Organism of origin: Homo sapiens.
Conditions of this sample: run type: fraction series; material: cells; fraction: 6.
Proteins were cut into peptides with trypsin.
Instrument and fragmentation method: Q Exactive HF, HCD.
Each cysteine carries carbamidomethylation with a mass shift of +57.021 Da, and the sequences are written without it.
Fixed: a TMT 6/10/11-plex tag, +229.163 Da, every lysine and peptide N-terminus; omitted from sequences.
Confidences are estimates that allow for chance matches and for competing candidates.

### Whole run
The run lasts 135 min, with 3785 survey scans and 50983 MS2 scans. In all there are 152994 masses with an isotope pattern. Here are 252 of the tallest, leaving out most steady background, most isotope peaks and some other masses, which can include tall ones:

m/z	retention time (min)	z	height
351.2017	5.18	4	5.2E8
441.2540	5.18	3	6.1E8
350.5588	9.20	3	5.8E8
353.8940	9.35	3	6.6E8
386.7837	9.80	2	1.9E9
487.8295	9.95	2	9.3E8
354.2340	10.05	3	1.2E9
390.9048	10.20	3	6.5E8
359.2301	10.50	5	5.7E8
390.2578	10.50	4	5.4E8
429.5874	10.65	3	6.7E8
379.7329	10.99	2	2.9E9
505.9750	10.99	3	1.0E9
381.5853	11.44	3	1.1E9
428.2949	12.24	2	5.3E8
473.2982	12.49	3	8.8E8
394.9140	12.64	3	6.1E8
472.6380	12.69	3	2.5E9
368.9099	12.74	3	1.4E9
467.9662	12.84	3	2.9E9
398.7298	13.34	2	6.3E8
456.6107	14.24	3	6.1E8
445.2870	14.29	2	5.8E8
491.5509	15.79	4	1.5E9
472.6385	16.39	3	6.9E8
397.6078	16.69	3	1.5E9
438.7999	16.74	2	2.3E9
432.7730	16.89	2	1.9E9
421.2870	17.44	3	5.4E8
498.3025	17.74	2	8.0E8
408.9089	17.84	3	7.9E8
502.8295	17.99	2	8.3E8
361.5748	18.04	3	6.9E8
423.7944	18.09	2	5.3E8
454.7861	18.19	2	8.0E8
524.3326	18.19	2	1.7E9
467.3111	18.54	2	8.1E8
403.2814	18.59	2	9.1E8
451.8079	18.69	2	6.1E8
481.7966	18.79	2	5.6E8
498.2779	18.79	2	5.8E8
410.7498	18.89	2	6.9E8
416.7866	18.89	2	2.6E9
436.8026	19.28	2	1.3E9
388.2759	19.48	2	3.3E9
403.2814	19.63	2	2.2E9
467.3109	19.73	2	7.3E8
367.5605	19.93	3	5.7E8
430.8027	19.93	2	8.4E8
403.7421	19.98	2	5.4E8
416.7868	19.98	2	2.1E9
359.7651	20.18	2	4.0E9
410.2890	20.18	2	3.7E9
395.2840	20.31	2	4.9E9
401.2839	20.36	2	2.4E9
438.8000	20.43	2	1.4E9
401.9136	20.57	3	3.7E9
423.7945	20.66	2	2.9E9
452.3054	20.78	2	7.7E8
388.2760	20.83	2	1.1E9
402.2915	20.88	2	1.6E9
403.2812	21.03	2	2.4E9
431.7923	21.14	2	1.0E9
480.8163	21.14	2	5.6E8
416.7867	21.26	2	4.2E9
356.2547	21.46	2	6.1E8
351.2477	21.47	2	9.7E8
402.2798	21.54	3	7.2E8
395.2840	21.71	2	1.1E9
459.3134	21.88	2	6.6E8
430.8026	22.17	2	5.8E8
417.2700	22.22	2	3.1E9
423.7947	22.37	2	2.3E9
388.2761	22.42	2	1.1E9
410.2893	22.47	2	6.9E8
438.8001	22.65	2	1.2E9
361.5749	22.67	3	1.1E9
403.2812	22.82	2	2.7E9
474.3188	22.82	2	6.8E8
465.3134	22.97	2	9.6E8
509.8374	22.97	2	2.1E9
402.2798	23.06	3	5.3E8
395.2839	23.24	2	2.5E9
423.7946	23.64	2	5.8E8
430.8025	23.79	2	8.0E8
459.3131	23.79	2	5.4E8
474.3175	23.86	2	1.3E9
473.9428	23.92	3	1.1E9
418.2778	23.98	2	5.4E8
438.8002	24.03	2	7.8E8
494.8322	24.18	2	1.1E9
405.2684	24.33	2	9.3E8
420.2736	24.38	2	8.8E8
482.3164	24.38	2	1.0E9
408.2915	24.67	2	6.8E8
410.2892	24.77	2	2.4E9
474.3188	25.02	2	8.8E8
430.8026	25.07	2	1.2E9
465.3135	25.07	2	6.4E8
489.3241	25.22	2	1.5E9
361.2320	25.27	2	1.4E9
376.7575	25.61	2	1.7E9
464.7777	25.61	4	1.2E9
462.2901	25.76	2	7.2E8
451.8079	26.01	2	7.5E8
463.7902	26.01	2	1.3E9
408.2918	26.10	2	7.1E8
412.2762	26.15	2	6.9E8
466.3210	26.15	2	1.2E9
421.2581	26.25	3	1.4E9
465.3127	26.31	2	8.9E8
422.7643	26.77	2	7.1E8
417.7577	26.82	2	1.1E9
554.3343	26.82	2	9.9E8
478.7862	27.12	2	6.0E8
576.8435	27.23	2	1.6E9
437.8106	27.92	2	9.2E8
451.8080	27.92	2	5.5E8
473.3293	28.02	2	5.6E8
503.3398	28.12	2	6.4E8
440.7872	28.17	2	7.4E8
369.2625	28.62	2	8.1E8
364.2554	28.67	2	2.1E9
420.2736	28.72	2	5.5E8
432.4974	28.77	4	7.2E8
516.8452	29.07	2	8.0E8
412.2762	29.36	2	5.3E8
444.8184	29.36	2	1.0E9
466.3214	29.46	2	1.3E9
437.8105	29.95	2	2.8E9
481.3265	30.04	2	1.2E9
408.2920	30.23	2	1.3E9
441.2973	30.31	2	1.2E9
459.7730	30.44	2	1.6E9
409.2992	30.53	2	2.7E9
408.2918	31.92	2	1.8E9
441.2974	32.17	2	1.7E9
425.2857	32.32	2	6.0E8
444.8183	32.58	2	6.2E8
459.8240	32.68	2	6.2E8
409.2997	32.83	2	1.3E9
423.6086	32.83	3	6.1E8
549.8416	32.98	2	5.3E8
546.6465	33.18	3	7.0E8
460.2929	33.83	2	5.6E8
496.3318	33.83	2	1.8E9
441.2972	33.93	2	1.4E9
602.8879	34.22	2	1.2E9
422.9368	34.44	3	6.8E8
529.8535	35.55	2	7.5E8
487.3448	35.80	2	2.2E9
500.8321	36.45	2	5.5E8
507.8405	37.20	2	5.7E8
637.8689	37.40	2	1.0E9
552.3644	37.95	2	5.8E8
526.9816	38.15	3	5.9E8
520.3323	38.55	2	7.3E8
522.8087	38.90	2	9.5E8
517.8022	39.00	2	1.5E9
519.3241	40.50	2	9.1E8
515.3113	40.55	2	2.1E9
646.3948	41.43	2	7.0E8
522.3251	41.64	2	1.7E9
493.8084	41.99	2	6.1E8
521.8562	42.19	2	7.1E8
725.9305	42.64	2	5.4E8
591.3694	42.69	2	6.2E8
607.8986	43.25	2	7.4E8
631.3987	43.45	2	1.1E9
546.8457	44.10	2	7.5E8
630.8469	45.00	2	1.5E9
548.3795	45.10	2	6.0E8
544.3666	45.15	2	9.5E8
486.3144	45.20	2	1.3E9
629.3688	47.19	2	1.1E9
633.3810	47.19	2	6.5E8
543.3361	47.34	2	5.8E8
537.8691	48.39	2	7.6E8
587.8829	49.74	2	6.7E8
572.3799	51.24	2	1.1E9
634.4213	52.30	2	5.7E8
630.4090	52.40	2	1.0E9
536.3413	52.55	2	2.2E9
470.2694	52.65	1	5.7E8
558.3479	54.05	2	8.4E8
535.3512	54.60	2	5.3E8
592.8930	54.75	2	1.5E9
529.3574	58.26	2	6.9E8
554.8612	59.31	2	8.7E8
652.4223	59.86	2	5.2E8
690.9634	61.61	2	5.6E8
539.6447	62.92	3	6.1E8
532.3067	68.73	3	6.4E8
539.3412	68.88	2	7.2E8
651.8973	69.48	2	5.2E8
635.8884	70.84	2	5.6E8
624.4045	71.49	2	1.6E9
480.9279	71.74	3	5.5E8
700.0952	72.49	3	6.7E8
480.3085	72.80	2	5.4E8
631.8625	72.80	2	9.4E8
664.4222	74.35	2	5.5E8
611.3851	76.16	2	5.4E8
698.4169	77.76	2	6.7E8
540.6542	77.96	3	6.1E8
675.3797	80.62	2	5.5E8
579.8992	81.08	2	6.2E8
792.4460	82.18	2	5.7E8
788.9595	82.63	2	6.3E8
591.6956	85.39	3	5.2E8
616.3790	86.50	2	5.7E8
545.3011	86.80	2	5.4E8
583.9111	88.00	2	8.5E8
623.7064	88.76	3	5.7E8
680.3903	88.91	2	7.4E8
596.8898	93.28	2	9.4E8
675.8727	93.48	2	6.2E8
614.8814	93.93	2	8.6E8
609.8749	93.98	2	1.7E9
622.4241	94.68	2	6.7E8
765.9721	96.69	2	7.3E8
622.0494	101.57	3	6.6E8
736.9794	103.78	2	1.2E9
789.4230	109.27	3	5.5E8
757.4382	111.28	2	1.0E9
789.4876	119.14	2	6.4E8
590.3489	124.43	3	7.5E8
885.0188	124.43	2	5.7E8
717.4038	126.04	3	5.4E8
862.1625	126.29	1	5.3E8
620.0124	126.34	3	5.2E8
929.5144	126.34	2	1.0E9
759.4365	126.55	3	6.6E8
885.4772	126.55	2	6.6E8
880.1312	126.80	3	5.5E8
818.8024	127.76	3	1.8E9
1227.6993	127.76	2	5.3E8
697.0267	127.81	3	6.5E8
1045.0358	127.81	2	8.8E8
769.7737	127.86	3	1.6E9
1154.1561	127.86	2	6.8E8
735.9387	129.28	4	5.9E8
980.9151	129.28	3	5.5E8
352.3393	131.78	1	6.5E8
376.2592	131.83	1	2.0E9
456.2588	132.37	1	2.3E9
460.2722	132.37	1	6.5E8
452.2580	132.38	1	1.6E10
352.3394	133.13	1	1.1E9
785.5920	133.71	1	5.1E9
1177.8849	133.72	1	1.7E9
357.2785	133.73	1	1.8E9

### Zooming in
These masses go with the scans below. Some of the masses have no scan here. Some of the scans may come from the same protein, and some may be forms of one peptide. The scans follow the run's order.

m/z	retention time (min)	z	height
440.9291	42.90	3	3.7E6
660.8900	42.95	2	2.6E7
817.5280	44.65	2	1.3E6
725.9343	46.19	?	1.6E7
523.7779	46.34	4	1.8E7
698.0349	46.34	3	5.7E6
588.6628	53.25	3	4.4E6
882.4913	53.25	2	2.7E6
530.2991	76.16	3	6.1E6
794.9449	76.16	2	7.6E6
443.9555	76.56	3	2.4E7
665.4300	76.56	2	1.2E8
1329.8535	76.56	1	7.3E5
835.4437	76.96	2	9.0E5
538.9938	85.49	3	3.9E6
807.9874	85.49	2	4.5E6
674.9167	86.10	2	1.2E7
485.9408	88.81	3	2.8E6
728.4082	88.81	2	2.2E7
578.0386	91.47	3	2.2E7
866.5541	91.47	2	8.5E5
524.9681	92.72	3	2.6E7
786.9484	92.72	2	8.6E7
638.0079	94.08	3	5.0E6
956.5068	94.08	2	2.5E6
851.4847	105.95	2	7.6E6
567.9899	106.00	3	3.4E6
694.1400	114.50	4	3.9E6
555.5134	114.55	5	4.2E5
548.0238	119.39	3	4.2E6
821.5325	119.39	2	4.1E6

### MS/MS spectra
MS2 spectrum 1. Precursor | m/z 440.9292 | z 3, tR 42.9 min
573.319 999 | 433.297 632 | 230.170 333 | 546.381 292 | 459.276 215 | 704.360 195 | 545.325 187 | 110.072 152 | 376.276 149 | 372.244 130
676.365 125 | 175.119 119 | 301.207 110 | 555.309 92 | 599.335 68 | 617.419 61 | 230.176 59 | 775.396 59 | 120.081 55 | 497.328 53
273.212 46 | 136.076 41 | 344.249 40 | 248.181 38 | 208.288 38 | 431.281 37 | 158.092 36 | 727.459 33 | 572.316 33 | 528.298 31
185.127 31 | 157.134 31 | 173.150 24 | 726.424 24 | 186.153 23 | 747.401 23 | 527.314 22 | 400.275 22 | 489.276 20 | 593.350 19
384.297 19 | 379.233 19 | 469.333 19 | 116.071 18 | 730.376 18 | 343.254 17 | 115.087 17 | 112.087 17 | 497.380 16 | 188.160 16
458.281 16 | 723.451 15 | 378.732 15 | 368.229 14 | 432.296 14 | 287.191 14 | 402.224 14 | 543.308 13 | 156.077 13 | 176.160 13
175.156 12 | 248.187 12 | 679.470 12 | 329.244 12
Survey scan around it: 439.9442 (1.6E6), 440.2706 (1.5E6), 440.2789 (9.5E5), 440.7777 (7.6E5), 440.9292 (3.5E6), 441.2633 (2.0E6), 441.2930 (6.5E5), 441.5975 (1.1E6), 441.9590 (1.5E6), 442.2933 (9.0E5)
Peak annotations: y1 = 376.276 | y2 = 433.297 | y3 = 546.381 | y4 = 617.419 | b1 = 301.207 | b2 = 372.244 | b3 = 459.276 | b4 = 573.319 | b5 = 704.360 | b6 = 775.396 | b4-H2O = 555.309 | a1 = 273.212 | a2 = 344.249 | a3 = 431.281 | a4 = 545.325 | a5 = 676.365 | a6 = 747.401 | int(AL-CO) = 157.134 | int(AL) = 185.127 | whole tag = 230.170
Peptide: AASNMALGK
Conf.: 0.99
Other possibilities: none found
From: Serine/threonine-protein phosphatase 5 (PPP5C, P53041)

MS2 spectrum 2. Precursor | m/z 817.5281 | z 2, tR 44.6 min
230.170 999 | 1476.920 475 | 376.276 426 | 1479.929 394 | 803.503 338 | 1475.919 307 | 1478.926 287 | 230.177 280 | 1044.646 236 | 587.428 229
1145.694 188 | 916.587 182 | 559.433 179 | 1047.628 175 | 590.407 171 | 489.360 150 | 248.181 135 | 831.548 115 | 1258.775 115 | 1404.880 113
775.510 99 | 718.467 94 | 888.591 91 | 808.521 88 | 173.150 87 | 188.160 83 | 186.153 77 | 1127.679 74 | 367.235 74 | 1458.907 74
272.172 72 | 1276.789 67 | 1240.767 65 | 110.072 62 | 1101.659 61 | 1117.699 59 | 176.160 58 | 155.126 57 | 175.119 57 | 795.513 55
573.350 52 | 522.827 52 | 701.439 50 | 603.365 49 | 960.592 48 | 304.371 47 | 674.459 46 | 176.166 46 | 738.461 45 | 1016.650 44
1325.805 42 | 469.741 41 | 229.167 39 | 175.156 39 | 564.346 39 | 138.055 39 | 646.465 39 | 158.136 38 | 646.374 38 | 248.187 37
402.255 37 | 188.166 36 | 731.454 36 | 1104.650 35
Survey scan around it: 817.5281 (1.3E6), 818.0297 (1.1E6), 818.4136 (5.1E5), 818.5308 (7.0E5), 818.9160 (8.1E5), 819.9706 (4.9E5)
Peak annotations: y1 = 376.276 | y2 = 489.360 | y3 = 590.407 | y4 = 718.467 | y5 = 831.548 | y6 = 960.592 | y7 = 1047.628 | b1 = 587.428 | b2 = 674.459 | b3 = 803.503 | b4 = 916.587 | b5 = 1044.646 | b5^2+ = 522.827 | b6 = 1145.694 | b6^2+ = 573.350 | b7 = 1258.775 | y4-NH3 = 701.439 | b6-H2O = 1127.679 | b6-H2O^2+ = 564.346 | b7-H2O = 1240.767 | a1 = 559.433 | a2 = 646.465 | a3 = 775.510 | a4 = 888.591 | a5 = 1016.650 | a6 = 1117.699 | p-H2O^2+ = 808.521 | whole tag = 230.170
Peptide: KSEIQTLK
Conf.: 0.99
Other possibilities: none found
From: E3 ubiquitin/ISG15 ligase TRIM25 (TRIM25, Q14258)

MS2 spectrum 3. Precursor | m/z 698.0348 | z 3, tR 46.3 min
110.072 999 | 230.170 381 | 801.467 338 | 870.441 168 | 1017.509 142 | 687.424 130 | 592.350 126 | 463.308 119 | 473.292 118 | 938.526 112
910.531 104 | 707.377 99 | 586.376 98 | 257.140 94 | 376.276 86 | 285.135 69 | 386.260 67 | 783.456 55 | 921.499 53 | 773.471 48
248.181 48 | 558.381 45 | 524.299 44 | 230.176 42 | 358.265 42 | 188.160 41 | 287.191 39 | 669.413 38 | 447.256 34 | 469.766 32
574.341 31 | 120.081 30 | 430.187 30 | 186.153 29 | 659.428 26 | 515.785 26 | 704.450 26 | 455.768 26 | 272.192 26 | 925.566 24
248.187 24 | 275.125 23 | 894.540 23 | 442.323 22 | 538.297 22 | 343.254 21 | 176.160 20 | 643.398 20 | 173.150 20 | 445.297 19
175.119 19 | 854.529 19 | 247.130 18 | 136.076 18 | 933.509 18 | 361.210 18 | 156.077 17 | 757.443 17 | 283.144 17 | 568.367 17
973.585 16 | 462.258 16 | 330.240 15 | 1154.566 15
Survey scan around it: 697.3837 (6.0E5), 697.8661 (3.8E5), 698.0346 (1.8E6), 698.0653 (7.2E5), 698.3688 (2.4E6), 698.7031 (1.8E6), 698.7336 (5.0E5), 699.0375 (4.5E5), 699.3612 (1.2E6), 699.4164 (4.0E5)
Peak annotations: y1 = 376.276 | y2 = 463.308 | y3 = 592.350 | y4 = 707.377 | y5 = 870.441 | y6 = 1017.509 | y7 = 1154.566 | b1 = 287.191 | b2 = 386.260 | b3 = 473.292 | b4 = 586.376 | b5 = 687.424 | b6 = 801.467 | b7 = 938.526 | b7^2+ = 469.766 | b8^2+ = 538.297 | y3-H2O = 574.341 | b4-H2O = 568.367 | b5-H2O = 669.413 | b6-H2O = 783.456 | b7-NH3 = 921.499 | a2 = 358.265 | a3 = 445.297 | a4 = 558.381 | a5 = 659.428 | a6 = 773.471 | a7 = 910.531 | int(HH-CO) = 247.130 | int(HF-CO) = 257.140 | int(HH) = 275.125 | int(HF) = 285.135 | imm(H) = 110.072 | imm(F) = 120.081 | imm(Y) = 136.076 | whole tag = 230.170
Peptide: GVSLTNHHFYDESK
Conf.: 0.99
Other possibilities: none found
From: Glucosidase 2 subunit beta (PRKCSH, P14314)

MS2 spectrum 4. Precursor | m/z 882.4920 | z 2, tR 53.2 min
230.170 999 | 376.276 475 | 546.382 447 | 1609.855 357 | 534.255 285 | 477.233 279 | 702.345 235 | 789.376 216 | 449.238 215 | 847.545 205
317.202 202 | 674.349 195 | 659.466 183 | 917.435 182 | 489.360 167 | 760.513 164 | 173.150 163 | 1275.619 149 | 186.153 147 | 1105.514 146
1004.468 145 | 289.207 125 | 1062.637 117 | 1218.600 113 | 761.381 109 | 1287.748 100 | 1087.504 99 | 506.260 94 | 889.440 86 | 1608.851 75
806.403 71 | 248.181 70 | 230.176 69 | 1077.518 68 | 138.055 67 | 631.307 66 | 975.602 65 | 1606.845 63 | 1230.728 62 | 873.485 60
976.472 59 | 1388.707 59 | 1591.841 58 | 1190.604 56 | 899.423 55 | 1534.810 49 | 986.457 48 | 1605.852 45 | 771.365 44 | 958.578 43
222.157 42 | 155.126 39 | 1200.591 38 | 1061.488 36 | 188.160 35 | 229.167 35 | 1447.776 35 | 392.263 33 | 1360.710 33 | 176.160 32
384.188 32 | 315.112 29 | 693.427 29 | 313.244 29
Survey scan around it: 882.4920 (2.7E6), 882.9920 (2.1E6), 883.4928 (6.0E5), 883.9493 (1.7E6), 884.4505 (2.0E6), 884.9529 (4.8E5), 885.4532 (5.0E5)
Peak annotations: y1 = 376.276 | y2 = 489.360 | y3 = 546.382 | y4 = 659.466 | y5 = 760.513 | y6 = 847.545 | y7 = 975.602 | y8 = 1062.637 | y10 = 1230.728 | y11 = 1287.748 | y12 = 1447.776 | b1 = 317.202 | b2 = 477.233 | b3 = 534.255 | b4 = 631.307 | b5 = 702.345 | b6 = 789.376 | b7 = 917.435 | b8 = 1004.468 | b9 = 1105.514 | b10 = 1218.600 | b11 = 1275.619 | b12 = 1388.707 | y7-NH3 = 958.578 | b6-H2O = 771.365 | b7-H2O = 899.423 | b8-H2O = 986.457 | b9-H2O = 1087.504 | b10-H2O = 1200.591 | a1 = 289.207 | a2 = 449.238 | a3 = 506.260 | a5 = 674.349 | a6 = 761.381 | a7 = 889.440 | a8 = 976.472 | a9 = 1077.518 | a10 = 1190.604 | a12 = 1360.710 | p-H2O^2+ = 873.485 | int(CGP) = 315.112 | int(PASQ) = 384.188 | whole tag = 230.170
Peptide: SCGPASQSTLGLK
Conf.: 0.99
Other possibilities: none found
From: Nucleolar and spindle-associated protein 1 (NUSAP1, Q9BXS6)

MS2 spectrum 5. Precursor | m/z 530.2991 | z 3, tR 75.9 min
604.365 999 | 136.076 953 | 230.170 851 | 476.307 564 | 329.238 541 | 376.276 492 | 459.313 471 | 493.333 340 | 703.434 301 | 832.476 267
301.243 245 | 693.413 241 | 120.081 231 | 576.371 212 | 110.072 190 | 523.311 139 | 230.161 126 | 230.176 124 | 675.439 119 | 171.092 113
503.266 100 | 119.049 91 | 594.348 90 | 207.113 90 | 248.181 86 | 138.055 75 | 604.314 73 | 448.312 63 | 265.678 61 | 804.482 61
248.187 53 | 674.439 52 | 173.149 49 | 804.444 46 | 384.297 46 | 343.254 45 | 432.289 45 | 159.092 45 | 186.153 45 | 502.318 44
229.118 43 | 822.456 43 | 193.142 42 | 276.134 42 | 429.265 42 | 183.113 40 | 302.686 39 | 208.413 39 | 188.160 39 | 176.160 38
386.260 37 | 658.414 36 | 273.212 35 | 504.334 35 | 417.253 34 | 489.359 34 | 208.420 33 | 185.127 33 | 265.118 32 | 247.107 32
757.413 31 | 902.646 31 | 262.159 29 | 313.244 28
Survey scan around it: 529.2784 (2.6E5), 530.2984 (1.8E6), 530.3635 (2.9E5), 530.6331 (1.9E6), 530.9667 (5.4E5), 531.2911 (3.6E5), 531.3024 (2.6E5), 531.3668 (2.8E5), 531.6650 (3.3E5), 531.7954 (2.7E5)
Peak annotations: y1 = 376.276 | y2 = 523.311 | y2^2+ = 262.159 | y3 = 594.348 | y4 = 757.413 | b1 = 329.238 | b2 = 476.307 | b3 = 604.365 | b4 = 703.434 | b5 = 832.476 | y2-CH4SO = 459.313 | y2-CH4SO^2+ = 230.161 | y4-CH4SO = 693.413 | y5-CH4SO = 822.456 | a1 = 301.243 | a2 = 448.312 | a3 = 576.371 | a4 = 675.439 | a5 = 804.482 | int(VE) = 229.118 | int(FQ) = 276.134 | imm(F) = 120.081 | imm(Y) = 136.076 | whole tag = 230.170
Peptide: VFQVEYAM(ox)K
Conf.: 0.99
Other possibilities: none found
From: Proteasome subunit alpha type-3 (PSMA3, P25788)

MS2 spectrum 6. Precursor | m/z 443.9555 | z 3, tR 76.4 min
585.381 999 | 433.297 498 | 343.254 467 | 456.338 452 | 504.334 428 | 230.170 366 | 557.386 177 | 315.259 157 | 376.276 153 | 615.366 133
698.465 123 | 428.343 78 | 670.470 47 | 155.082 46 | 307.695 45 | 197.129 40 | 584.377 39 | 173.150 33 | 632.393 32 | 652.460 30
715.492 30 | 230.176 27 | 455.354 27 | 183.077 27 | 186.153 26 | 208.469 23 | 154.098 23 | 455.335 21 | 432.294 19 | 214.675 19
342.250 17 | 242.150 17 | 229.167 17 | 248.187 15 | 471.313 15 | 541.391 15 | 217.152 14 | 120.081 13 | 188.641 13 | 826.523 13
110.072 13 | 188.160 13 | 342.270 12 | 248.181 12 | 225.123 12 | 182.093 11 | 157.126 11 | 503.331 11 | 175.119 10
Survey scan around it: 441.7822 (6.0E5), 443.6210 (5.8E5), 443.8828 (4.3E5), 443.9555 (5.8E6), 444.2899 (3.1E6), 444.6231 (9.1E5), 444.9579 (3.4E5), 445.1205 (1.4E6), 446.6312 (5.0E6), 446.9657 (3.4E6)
Peak annotations: y1 = 376.276 | y1^2+ = 188.641 | y2 = 433.297 | y2^2+ = 217.152 | y3 = 504.334 | y4 = 632.393 | b1 = 343.254 | b2 = 456.338 | b3 = 585.381 | b4 = 698.465 | b5 = 826.523 | y4-NH3 = 615.366 | a1 = 315.259 | a2 = 428.343 | a3 = 557.386 | a4 = 670.470 | int(LQ) = 242.150 | whole tag = 230.170
Peptide: LIELQAGK
Conf.: 0.99
Other possibilities: none found
From: Glucosidase 2 subunit beta (PRKCSH, P14314)

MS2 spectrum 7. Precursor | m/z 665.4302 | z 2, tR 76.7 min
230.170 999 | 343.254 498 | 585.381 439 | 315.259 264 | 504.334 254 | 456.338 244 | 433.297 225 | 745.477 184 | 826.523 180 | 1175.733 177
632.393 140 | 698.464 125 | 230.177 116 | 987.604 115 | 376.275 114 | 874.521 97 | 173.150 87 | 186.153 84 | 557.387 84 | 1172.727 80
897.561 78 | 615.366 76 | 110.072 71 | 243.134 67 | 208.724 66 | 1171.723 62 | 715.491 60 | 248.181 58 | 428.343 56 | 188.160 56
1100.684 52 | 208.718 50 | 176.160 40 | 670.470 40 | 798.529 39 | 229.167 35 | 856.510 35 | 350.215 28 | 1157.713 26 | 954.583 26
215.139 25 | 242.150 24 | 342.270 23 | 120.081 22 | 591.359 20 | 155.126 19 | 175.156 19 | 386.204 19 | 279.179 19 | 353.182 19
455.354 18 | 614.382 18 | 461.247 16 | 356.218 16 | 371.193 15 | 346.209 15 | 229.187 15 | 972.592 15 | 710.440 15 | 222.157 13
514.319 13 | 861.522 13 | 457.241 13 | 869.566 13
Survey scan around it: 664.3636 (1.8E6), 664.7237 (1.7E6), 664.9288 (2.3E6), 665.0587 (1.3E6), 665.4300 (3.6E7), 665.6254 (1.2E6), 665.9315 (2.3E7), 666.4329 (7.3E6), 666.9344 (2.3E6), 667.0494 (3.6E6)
The same neutral mass as scan 6, at another charge and at about the same time. The peaks in common include scan 6's b2, b3, b4, b5, y1, y2, y3 and y4.
Peak annotations: y1 = 376.275 | y2 = 433.297 | y3 = 504.334 | y4 = 632.393 | y5 = 745.477 | y6 = 874.521 | y7 = 987.604 | b1 = 343.254 | b2 = 456.338 | b3 = 585.381 | b4 = 698.464 | b5 = 826.523 | b6 = 897.561 | b7 = 954.583 | y4-H2O = 614.382 | y4-NH3 = 615.366 | y6-H2O = 856.510 | a1 = 315.259 | a2 = 428.343 | a3 = 557.387 | a4 = 670.470 | a5 = 798.529 | a6 = 869.566 | int(IE-CO) = 215.139 | int(LQ) = 242.150 | int(IE) = 243.134 | int(ELQ-H2O) = 353.182 | int(IEL) = 356.218 | int(ELQ) = 371.193 | whole tag = 230.170
Peptide: LIELQAGK
Conf.: 0.99
Other possibilities: none found
From: Glucosidase 2 subunit beta (PRKCSH, P14314)

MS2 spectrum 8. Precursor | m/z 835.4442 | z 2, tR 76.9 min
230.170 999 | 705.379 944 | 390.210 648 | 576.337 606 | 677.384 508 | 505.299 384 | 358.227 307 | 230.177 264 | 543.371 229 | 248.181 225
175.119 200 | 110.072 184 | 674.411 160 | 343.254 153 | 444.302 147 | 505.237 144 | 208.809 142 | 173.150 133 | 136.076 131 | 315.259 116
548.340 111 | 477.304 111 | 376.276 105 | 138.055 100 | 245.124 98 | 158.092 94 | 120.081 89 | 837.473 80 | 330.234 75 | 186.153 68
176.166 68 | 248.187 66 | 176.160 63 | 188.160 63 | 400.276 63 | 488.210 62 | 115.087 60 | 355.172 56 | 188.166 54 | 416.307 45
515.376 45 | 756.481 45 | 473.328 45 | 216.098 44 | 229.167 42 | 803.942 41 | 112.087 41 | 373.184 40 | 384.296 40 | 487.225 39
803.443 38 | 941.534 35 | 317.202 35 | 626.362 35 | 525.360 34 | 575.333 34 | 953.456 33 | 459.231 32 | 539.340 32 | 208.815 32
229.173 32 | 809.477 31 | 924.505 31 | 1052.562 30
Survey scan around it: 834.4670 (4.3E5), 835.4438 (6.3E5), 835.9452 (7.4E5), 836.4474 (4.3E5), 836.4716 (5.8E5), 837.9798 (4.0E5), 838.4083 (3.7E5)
Peak annotations: y1 = 175.119 | y4 = 390.210 | y5 = 505.237 | b1 = 343.254 | b2 = 444.302 | b3 = 543.371 | b4 = 674.411 | b5 = 837.473 | b6 = 924.505 | b7 = 1052.562 | y1-NH3 = 158.092 | y2-NH3 = 245.124 | y4-NH3 = 373.184 | y5-H2O = 487.225 | y5-NH3 = 488.210 | b3-H2O = 525.360 | a1 = 315.259 | a2 = 416.307 | a3 = 515.376 | a5 = 809.477 | int(GAS) = 216.098 | imm(R-NH3) = 112.087 | imm(Y) = 136.076 | whole tag = 230.170
Peptide: LTVMYSQIN(deam)GASR
Conf.: 0.99
Other possibilities: none found
From: E3 ubiquitin/ISG15 ligase TRIM25 (TRIM25, Q14258)

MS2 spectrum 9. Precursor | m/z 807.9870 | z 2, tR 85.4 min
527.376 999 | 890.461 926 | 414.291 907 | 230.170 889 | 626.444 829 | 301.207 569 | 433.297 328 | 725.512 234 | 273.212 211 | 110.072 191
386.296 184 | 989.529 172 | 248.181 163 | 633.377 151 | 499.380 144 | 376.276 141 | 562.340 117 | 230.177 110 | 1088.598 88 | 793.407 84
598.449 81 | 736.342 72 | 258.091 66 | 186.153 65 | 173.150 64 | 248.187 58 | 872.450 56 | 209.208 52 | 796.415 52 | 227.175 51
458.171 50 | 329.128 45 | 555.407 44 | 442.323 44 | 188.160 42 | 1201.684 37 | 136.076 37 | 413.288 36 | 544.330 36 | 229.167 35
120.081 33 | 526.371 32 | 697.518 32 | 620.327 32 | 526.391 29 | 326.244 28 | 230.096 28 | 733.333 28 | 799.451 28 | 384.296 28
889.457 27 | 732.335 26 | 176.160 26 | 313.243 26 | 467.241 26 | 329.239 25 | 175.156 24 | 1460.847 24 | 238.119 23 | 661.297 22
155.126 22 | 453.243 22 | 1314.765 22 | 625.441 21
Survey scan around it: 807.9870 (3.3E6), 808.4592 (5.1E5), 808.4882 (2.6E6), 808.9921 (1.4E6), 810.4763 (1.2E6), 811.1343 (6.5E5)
Peak annotations: y1 = 376.276 | y2 = 433.297 | y3 = 562.340 | y4 = 633.377 | y5 = 793.407 | y6 = 890.461 | y7 = 989.529 | y8 = 1088.598 | y9 = 1201.684 | y10 = 1314.765 | b1 = 301.207 | b2 = 414.291 | b3 = 527.376 | b4 = 626.444 | b5 = 725.512 | y3-H2O = 544.330 | y6-H2O = 872.450 | a1 = 273.212 | a2 = 386.296 | a3 = 499.380 | a4 = 598.449 | a5 = 697.518 | int(LI) = 227.175 | int(PC-CO) = 230.096 | int(PC) = 258.091 | int(LIV) = 326.244 | int(PCA) = 329.128 | int(PCAE) = 458.171 | whole tag = 230.170
Peptide: ALIVVPCAEGK
Conf.: 0.99
Other possibilities: none found
From: Isoform 2 of Splicing regulatory glutamine/lysine-rich protein 1 (SREK1, Q8WXA9-2)

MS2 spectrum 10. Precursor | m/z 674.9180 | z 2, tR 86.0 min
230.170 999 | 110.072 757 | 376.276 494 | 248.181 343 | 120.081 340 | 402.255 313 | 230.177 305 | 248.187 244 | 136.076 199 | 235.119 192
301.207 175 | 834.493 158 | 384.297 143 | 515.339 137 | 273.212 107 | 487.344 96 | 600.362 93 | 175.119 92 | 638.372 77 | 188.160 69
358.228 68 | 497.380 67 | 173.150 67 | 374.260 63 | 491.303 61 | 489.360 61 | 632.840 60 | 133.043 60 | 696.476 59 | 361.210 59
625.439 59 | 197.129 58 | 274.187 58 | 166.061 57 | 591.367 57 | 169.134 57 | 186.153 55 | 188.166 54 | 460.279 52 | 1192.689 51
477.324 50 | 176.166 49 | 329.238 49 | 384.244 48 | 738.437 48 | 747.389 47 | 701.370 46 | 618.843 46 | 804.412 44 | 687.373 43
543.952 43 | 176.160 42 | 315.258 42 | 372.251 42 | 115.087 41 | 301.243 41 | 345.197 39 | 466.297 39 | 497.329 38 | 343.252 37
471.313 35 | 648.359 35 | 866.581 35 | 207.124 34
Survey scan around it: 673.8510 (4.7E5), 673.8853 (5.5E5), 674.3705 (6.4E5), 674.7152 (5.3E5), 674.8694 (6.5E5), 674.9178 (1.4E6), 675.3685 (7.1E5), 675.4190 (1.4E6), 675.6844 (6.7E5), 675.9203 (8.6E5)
Peak annotations: y1 = 376.276 | y2 = 491.303 | y3 = 638.372 | y5 = 834.493 | b1 = 301.207 | b2 = 402.255 | b3 = 515.339 | b2-H2O = 384.244 | b3-H2O = 497.329 | a1 = 273.212 | a2 = 374.260 | a3 = 487.344 | imm(F) = 120.081 | whole tag = 230.170
Peptide: ATLPVFDK
Conf.: 0.99
Other possibilities: none found
From: Branched-chain-amino-acid aminotransferase, cytosolic (BCAT1, P54687)

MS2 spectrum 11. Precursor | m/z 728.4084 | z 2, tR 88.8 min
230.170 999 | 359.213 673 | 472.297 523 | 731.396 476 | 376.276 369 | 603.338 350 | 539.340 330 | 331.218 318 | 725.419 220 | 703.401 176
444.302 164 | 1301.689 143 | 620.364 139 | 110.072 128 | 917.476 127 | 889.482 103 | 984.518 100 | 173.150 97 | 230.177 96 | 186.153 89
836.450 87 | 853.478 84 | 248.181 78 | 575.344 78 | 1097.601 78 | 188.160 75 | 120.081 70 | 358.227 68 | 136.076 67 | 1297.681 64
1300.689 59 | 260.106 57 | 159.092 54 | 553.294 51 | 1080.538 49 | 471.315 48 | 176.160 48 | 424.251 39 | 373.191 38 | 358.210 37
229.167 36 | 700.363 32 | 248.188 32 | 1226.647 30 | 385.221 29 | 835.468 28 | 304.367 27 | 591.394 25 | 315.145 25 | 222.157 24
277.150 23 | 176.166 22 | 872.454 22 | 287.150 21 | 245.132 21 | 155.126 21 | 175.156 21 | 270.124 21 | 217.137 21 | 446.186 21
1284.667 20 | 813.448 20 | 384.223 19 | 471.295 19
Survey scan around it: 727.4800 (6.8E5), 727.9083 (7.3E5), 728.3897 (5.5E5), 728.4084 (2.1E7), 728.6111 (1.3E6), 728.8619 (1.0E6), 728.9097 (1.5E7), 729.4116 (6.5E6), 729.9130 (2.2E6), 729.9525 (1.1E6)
Peak annotations: y1 = 376.276 | y2 = 539.340 | y3 = 725.419 | y4 = 853.478 | y5 = 984.518 | y6 = 1097.601 | b1 = 359.213 | b2 = 472.297 | b3 = 603.338 | b4 = 731.396 | b5 = 917.476 | b6 = 1080.538 | y4-H2O = 835.468 | y4-NH3 = 836.450 | a1 = 331.218 | a2 = 444.302 | a3 = 575.344 | a4 = 703.401 | a5 = 889.482 | int(LM-CO) = 217.137 | int(LM) = 245.132 | int(MQ) = 260.106 | int(QW-CO) = 287.150 | int(QW) = 315.145 | int(LMQ) = 373.191 | int(MQW) = 446.186 | imm(Y) = 136.076 | imm(W) = 159.092 | whole tag = 230.170
Peptide: ELMQWYK
Conf.: 0.99
Other possibilities: none found
From: Serine/threonine-protein phosphatase 5 (PPP5C, P53041)

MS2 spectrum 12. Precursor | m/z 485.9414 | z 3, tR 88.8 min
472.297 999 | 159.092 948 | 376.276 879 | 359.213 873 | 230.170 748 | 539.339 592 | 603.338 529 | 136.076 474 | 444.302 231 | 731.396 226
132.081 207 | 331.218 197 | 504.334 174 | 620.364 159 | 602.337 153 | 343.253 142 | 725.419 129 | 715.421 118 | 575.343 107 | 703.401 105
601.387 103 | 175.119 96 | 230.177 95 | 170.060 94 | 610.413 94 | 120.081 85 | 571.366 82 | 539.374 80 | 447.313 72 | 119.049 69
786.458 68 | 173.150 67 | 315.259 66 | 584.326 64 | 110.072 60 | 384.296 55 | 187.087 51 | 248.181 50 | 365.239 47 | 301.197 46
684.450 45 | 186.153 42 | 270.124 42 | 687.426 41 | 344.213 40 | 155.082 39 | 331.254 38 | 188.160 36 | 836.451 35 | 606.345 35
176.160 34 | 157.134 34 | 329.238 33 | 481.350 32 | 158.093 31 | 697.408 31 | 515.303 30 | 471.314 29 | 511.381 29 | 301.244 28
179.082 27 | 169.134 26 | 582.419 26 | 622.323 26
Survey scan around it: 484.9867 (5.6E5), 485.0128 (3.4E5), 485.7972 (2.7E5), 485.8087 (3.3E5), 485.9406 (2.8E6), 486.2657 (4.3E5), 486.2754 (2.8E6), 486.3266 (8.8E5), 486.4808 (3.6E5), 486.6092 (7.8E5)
The same neutral mass as scan 11, in a different charge state and at about the same time. Shared peaks include scan 11's b1, b2, b3, b4, y1, y2 and y3.
Peak annotations: y1 = 376.276 | y2 = 539.339 | y3 = 725.419 | b1 = 359.213 | b2 = 472.297 | b3 = 603.338 | b4 = 731.396 | y4-NH3 = 836.451 | a1 = 331.218 | a2 = 444.302 | a3 = 575.343 | a4 = 703.401 | imm(Y) = 136.076 | imm(W) = 159.092 | whole tag = 230.170
Peptide: ELMQWYK
Conf.: 0.98
Other possibilities: none found
From: Serine/threonine-protein phosphatase 5 (PPP5C, P53041)

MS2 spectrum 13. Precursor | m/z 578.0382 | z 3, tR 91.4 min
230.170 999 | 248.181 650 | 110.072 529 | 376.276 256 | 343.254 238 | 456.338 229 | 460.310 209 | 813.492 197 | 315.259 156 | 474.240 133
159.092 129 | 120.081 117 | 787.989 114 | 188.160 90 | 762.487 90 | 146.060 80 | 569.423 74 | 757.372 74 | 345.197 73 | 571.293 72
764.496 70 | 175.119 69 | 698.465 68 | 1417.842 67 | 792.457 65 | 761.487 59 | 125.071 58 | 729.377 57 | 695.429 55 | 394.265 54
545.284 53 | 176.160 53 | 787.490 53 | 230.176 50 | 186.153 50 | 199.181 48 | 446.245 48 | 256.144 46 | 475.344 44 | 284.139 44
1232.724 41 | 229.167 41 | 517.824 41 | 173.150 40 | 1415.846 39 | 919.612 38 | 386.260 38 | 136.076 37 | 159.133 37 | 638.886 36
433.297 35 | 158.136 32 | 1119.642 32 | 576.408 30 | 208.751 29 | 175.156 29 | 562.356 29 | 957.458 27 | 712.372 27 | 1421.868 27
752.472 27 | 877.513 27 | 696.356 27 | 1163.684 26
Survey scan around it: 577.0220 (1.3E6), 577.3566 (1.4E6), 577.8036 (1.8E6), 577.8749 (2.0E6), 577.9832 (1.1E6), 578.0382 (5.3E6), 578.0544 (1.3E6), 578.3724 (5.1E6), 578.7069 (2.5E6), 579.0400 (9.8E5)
Peak annotations: y1 = 376.276 | y3 = 919.612 | y3^2+ = 460.310 | y4^2+ = 517.824 | y5 = 1163.684 | y6^2+ = 638.886 | y7^2+ = 695.429 | b1 = 343.254 | b2 = 456.338 | b3 = 569.423 | b4 = 698.465 | b5 = 813.492 | a1 = 315.259 | imm(W) = 159.092 | whole tag = 230.170
Peptide: ILIEDWKK
Conf.: 0.99
Other possibilities: none found
From: Glucosidase 2 subunit beta (PRKCSH, P14314)

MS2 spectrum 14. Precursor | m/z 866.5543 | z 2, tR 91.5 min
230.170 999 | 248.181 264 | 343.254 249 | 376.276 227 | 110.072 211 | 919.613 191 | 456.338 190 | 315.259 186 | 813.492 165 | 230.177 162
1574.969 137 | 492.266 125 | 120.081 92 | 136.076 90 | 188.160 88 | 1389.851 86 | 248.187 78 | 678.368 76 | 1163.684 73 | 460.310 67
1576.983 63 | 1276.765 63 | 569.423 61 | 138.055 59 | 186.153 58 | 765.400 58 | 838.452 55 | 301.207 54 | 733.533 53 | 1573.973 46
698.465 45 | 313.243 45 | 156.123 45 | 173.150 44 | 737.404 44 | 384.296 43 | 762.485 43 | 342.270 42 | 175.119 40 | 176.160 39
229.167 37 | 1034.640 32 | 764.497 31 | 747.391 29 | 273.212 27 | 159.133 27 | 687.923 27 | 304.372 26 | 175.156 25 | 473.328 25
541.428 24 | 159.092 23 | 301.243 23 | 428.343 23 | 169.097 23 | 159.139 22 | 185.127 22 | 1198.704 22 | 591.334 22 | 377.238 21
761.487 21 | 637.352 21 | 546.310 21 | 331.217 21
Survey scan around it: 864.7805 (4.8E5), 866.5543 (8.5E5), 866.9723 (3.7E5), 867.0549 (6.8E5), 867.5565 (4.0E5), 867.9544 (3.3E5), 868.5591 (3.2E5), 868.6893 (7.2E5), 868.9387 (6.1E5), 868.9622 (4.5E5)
The same neutral mass as scan 13, at another charge and at about the same time. Shared peaks include scan 13's b1, b2, b3, b4, b5, y1, y3 and y5.
Peak annotations: y1 = 376.276 | y2 = 733.533 | y3 = 919.613 | y4 = 1034.640 | y5 = 1163.684 | y6 = 1276.765 | y7 = 1389.851 | b1 = 343.254 | b2 = 456.338 | b3 = 569.423 | b4 = 698.465 | b5 = 813.492 | a1 = 315.259 | a2 = 428.343 | a3 = 541.428 | imm(W) = 159.092 | whole tag = 230.170
Peptide: ILIEDWKK
Conf.: 0.99
Other possibilities: none found
From: Glucosidase 2 subunit beta (PRKCSH, P14314)

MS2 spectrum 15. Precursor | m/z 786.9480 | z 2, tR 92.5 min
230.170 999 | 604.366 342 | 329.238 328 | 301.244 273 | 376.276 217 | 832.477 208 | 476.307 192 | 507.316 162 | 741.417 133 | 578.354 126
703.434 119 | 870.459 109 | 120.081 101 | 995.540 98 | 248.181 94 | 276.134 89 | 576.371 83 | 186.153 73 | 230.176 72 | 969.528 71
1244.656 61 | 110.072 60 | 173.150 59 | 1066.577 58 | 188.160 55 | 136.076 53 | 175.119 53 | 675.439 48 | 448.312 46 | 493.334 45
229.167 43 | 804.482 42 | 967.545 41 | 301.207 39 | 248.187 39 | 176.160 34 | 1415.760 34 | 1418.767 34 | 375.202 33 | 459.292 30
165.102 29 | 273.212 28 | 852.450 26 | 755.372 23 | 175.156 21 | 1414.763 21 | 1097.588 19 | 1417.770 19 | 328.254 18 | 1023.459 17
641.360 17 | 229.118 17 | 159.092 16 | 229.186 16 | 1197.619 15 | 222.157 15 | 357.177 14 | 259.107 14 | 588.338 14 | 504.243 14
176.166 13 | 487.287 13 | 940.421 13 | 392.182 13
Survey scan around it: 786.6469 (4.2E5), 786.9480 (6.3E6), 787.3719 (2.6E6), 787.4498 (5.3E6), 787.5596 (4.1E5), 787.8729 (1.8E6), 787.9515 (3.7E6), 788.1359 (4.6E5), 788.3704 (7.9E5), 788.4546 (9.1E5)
Compared with scan 5, this peptide measures about 15.99 Da lighter. Shared peaks include scan 5's b1, b2, b3, b4, b5 and y1. Moved by the same mass: scan 5's y2 to 507.316, y3 to 578.354, y4 to 741.417.
Peak annotations: y1 = 376.276 | y2 = 507.316 | y3 = 578.354 | y4 = 741.417 | y5 = 870.459 | y6 = 969.528 | y7 = 1097.588 | y8 = 1244.656 | b1 = 329.238 | b2 = 476.307 | b3 = 604.366 | b4 = 703.434 | b5 = 832.477 | b6 = 995.540 | b7 = 1066.577 | b8 = 1197.619 | y5-H2O = 852.450 | a1 = 301.244 | a2 = 448.312 | a3 = 576.371 | a4 = 675.439 | a5 = 804.482 | a6 = 967.545 | int(VE) = 229.118 | int(FQ) = 276.134 | int(QVE) = 357.177 | int(FQV) = 375.202 | int(VEY) = 392.182 | int(FQVE) = 504.243 | imm(F) = 120.081 | imm(Y) = 136.076 | whole tag = 230.170
Peptide: VFQVEYAMK
Conf.: 0.99
Other possibilities: none found
From: Proteasome subunit alpha type-3 (PSMA3, P25788)

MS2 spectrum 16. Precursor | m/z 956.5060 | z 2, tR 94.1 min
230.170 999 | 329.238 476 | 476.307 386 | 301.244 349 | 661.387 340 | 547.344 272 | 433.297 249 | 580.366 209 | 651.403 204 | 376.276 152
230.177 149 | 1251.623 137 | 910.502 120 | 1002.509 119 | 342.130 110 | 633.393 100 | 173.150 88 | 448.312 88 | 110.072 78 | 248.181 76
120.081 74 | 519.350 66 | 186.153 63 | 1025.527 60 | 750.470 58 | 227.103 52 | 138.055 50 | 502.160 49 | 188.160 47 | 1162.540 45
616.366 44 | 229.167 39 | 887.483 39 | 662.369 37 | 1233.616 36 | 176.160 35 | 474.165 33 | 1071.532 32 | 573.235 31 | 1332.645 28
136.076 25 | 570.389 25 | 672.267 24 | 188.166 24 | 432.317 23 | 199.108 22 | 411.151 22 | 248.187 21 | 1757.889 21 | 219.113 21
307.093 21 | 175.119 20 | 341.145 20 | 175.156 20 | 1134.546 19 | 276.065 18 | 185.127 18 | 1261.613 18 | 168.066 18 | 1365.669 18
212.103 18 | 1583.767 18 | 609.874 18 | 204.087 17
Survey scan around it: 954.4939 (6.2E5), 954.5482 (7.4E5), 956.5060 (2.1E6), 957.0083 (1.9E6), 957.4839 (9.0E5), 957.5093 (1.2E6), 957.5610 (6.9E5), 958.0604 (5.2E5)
Peak annotations: y1 = 376.276 | y2 = 433.297 | y3 = 580.366 | y4 = 651.403 | y5 = 750.470 | y6 = 910.502 | y7 = 1025.527 | y9 = 1251.623 | y10 = 1365.669 | y12 = 1583.767 | b1 = 329.238 | b2 = 476.307 | b3 = 547.344 | b4 = 661.387 | b6 = 887.483 | b7 = 1002.509 | b8 = 1162.540 | b9 = 1261.613 | b10 = 1332.645 | y4-H2O = 633.393 | y9-H2O = 1233.616 | a1 = 301.244 | a2 = 448.312 | a3 = 519.350 | a8 = 1134.546 | int(PE-CO) = 199.108 | int(NP) = 212.103 | int(FA) = 219.113 | int(PE) = 227.103 | int(DC) = 276.065 | int(NPE) = 341.145 | int(PED) = 342.130 | int(PEDC) = 502.160 | int(PEDCVA) = 672.267 | imm(F) = 120.081 | whole tag = 230.170
Peptide: VFANPEDCVAFGK
Conf.: 0.99
Other possibilities: none found
From: Microsomal glutathione S-transferase 1 (MGST1, P10620)

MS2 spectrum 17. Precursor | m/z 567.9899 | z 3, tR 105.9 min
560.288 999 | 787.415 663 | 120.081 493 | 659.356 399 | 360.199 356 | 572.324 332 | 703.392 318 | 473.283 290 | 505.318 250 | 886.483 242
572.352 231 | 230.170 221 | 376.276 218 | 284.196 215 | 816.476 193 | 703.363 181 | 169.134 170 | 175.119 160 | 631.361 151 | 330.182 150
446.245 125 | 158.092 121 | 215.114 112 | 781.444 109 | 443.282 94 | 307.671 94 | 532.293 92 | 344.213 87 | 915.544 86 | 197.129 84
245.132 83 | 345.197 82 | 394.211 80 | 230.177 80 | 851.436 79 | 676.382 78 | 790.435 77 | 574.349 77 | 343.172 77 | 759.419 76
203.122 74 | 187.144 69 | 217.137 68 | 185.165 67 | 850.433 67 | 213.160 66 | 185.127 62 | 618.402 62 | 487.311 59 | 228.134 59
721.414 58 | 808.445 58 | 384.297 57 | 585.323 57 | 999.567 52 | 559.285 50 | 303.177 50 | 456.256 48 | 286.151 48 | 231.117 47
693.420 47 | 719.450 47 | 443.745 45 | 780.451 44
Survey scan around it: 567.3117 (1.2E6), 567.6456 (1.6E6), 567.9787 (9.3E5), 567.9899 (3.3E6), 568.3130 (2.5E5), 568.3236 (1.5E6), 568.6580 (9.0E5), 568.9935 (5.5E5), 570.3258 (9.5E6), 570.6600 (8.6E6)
Peak annotations: y1 = 175.119 | y3 = 303.177 | y4 = 360.199 | y5 = 473.283 | y6 = 572.352 | y7 = 703.392 | y8 = 816.476 | y9 = 915.544 | b1 = 345.197 | b2 = 446.245 | b3 = 560.288 | b4 = 659.356 | b5 = 787.415 | b6 = 886.483 | b7 = 999.567 | y1-NH3 = 158.092 | y2-NH3 = 215.114 | y3-NH3 = 286.151 | y4-NH3 = 343.172 | y5-NH3 = 456.256 | a3 = 532.293 | a4 = 631.361 | a5 = 759.419 | int(VL-CO) = 185.165 | int(MV-CO) = 203.122 | int(VL) = 213.160 | int(LM-CO) = 217.137 | int(VQ) = 228.134 | int(MV) = 231.117 | int(LM) = 245.132 | whole tag = 230.170
Peptide: DTNVQVLMVLGAGR
Conf.: 0.99
Other possibilities: none found
From: Protein arginine N-methyltransferase 5 (PRMT5, O14744)

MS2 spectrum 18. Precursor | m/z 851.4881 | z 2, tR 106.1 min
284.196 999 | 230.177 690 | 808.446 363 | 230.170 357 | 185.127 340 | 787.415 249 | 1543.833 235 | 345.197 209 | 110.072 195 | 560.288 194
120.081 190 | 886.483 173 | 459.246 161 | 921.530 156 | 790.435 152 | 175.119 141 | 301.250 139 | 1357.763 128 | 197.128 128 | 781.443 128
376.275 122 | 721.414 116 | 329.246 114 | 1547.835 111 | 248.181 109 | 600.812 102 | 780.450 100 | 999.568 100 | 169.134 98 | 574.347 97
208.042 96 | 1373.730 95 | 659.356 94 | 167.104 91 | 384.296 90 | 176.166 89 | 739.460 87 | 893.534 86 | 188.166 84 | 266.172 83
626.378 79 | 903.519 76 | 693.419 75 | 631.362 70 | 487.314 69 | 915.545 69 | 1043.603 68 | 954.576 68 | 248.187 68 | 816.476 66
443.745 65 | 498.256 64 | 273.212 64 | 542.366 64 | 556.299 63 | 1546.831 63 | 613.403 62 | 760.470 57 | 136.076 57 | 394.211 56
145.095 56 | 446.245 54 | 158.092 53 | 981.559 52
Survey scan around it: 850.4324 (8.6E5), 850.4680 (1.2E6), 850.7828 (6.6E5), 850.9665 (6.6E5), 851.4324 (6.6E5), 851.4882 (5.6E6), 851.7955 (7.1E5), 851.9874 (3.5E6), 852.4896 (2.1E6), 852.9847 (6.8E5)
The same neutral mass as scan 17, in a different charge state and at about the same time. Recurring here: that scan's b3, b4, b5, b6, b7, y1, y8 and y9.
Peak annotations: y1 = 175.119 | y8 = 816.476 | y9 = 915.545 | y10 = 1043.603 | y13 = 1357.763 | b1 = 345.197 | b2 = 446.245 | b3 = 560.288 | b4 = 659.356 | b5 = 787.415 | b6 = 886.483 | b7 = 999.568 | y1-NH3 = 158.092 | b7-H2O = 981.559 | a4 = 631.362 | whole tag = 230.170
Peptide: DTNVQVLMVLGAGR
Conf.: 0.90
Other possibilities: none found
From: Protein arginine N-methyltransferase 5 (PRMT5, O14744)

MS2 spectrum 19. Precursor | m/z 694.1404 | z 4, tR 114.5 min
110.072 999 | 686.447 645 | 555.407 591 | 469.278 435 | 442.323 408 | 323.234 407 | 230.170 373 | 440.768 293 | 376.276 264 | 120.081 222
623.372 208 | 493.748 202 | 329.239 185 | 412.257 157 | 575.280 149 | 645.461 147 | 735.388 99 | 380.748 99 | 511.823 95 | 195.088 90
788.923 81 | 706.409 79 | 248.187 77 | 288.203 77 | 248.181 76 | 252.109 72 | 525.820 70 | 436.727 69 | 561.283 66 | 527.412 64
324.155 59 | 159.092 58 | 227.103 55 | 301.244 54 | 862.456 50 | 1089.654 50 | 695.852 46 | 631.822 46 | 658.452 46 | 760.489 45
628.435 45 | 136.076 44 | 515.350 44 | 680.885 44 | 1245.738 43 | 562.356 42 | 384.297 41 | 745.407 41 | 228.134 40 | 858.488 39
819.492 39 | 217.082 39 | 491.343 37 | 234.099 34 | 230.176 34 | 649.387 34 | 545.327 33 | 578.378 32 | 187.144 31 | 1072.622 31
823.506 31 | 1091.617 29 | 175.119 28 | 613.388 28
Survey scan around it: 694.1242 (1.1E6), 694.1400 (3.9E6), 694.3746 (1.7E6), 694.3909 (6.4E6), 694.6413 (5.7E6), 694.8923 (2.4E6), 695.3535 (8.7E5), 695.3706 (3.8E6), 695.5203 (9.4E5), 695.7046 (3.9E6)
Peak annotations: y1 = 376.276 | y3 = 645.461 | y3^2+ = 323.234 | y4 = 760.489 | y4^2+ = 380.748 | y7 = 1089.654 | y7^2+ = 545.327 | y9 = 1245.738 | y9^2+ = 623.372 | y10^2+ = 680.885 | y11^2+ = 745.407 | y12^2+ = 788.923 | y13^2+ = 862.456 | b1 = 329.239 | b2 = 442.323 | b3 = 555.407 | b4 = 686.447 | b5 = 823.506 | b5^2+ = 412.257 | b6^2+ = 440.768 | b7^2+ = 469.278 | b8^2+ = 525.820 | y2-NH3 = 515.350 | y3-NH3 = 628.435 | y5-NH3 = 858.488 | y7-NH3 = 1072.622 | a1 = 301.244 | a3 = 527.412 | a4 = 658.452 | int(HG) = 195.088 | int(SE) = 217.082 | int(GGL) = 228.134 | int(HGG) = 252.109 | imm(H) = 110.072 | imm(F) = 120.081 | whole tag = 230.170
Peptide: VLIMHGGLFSEDGVTLDDIRK
Conf.: 0.99
Other possibilities: none found
From: Serine/threonine-protein phosphatase 5 (PPP5C, P53041)

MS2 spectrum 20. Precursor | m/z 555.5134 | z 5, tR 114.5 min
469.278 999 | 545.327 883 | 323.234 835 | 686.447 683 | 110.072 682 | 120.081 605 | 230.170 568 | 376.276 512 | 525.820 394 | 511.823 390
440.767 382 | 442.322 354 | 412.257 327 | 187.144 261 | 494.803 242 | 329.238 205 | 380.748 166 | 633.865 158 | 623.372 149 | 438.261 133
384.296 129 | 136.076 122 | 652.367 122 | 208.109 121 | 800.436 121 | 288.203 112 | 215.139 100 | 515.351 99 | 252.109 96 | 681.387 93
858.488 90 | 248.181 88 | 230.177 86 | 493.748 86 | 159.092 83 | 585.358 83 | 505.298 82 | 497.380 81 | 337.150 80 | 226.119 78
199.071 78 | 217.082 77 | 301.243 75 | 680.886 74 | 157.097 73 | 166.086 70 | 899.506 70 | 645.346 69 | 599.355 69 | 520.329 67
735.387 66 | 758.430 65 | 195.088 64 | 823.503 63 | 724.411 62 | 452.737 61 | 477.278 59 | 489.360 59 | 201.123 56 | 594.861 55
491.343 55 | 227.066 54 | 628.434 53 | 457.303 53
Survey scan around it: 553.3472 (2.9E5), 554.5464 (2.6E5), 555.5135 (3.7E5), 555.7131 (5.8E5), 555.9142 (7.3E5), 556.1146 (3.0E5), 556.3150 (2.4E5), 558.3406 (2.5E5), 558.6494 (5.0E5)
Same neutral mass as scan 19, in a different charge state and at about the same time. Recurring here: scan 19's b7^2+, b8^2+, y1, y3^2+, y4^2+, y7^2+, y9^2+ and y10^2+.
Peak annotations: y1 = 376.276 | y3^2+ = 323.234 | y4^2+ = 380.748 | y5^2+ = 438.261 | y6^2+ = 494.803 | y7^2+ = 545.327 | y8^2+ = 594.861 | y9^2+ = 623.372 | y10^2+ = 680.886 | b1 = 329.238 | b2 = 442.322 | b4 = 686.447 | b5 = 823.503 | b5^2+ = 412.257 | b6^2+ = 440.767 | b7^2+ = 469.278 | b8^2+ = 525.820 | b9^2+ = 599.355 | y2-NH3 = 515.351 | y3-NH3 = 628.434 | y5-NH3 = 858.488 | b10-H2O^2+ = 633.865 | a1 = 301.243 | int(GV) = 157.097 | int(TL-CO) = 187.144 | int(HG) = 195.088 | int(SE-H2O) = 199.071 | int(VT) = 201.123 | int(TL) = 215.139 | int(SE) = 217.082 | int(HGG) = 252.109 | imm(H) = 110.072 | imm(F) = 120.081 | whole tag = 230.170 | y10^2+ isotope = 681.387
Peptide: VLIMHGGLFSEDGVTLDDIRK
Conf.: 0.99
Other possibilities: none found
From: Serine/threonine-protein phosphatase 5 (PPP5C, P53041)

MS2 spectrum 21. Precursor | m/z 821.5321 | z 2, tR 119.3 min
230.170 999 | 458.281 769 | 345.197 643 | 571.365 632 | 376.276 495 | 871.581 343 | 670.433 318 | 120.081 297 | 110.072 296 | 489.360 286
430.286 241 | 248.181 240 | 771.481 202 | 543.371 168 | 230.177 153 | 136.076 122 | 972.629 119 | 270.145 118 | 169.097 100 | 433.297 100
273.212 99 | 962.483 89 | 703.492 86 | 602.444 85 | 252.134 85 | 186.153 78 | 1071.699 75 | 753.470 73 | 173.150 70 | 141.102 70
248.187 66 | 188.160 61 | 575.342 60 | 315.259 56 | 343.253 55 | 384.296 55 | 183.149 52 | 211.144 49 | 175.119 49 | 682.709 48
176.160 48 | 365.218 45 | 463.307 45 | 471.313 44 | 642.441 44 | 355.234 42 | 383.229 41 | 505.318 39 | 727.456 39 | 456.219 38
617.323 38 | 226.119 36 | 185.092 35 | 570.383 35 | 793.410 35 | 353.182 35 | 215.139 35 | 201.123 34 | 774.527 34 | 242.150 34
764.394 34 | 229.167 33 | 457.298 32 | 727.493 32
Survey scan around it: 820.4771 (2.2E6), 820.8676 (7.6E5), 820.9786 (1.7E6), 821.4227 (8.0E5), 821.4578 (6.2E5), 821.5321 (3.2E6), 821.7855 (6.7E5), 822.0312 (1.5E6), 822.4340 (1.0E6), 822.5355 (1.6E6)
Peak annotations: y1 = 376.276 | y2 = 489.360 | y3 = 602.444 | y4 = 703.492 | y5 = 774.527 | y6 = 871.581 | y7 = 972.629 | y8 = 1071.699 | b1 = 345.197 | b2 = 458.281 | b3 = 571.365 | b4 = 670.433 | b5 = 771.481 | b5-H2O = 753.470 | a2 = 430.286 | a3 = 543.371 | a4 = 642.441 | int(PA-CO) = 141.102 | int(PA) = 169.097 | int(VT) = 201.123 | int(TI) = 215.139 | int(TPA-H2O) = 252.134 | int(TPA) = 270.145 | int(PATI) = 383.229 | whole tag = 230.170
Peptide: DLIVTPATILK
Conf.: 0.99
Other possibilities: none found
From: Branched-chain-amino-acid aminotransferase, cytosolic (BCAT1, P54687)

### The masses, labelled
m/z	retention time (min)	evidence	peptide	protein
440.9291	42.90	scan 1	AASNMALGK	PPP5C
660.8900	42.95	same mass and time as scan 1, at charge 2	AASNMALGK	PPP5C
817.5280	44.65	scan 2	KSEIQTLK	TRIM25
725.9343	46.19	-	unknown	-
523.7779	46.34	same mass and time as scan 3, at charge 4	GVSLTNHHFYDESK	PRKCSH
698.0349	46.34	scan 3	GVSLTNHHFYDESK	PRKCSH
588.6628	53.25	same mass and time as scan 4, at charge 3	SCGPASQSTLGLK	NUSAP1
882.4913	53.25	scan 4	SCGPASQSTLGLK	NUSAP1
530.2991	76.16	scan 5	VFQVEYAM(ox)K	PSMA3
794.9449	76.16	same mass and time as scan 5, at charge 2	VFQVEYAM(ox)K	PSMA3
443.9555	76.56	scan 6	LIELQAGK	PRKCSH
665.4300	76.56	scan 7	LIELQAGK	PRKCSH
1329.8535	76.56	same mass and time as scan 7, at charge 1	LIELQAGK	PRKCSH
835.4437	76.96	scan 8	LTVMYSQIN(deam)GASR	TRIM25
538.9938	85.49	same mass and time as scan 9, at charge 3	ALIVVPCAEGK	SREK1
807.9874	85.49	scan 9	ALIVVPCAEGK	SREK1
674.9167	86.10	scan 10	ATLPVFDK	BCAT1
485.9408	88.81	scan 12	ELMQWYK	PPP5C
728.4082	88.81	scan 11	ELMQWYK	PPP5C
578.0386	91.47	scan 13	ILIEDWKK	PRKCSH
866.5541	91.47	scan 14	ILIEDWKK	PRKCSH
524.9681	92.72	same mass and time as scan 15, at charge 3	VFQVEYAMK	PSMA3
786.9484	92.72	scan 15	VFQVEYAMK	PSMA3
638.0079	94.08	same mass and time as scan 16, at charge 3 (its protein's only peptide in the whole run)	VFANPEDCVAFGK	MGST1 (rests on one peptide)
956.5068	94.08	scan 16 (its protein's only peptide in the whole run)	VFANPEDCVAFGK	MGST1 (rests on one peptide)
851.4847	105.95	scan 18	DTNVQVLMVLGAGR	PRMT5
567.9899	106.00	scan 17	DTNVQVLMVLGAGR	PRMT5
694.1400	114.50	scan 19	VLIMHGGLFSEDGVTLDDIRK	PPP5C
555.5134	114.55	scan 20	VLIMHGGLFSEDGVTLDDIRK	PPP5C
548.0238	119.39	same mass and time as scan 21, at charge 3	DLIVTPATILK	BCAT1
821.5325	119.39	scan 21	DLIVTPATILK	BCAT1

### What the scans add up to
- Scans 1, 11, 12, 19 and 20: 3 peptides of Serine/threonine-protein phosphatase 5 (PPP5C, P53041). These scans cover residues 103-111, 193-199 and 348-368 of its 499 residues.
- Scans 2 and 8: 2 peptides of E3 ubiquitin/ISG15 ligase TRIM25 (TRIM25, Q14258). These scans cover residues 206-218 and 285-292 of its 630 residues.
- Scans 3, 6, 7, 13 and 14: 3 peptides of Glucosidase 2 subunit beta (PRKCSH, P14314). These scans cover residues 22-35, 143-150 and 159-166 of its 528 residues.
- Scans 10 and 21: 2 peptides of Branched-chain-amino-acid aminotransferase, cytosolic (BCAT1, P54687). These scans cover residues 29-39 and 127-134 of its 386 residues.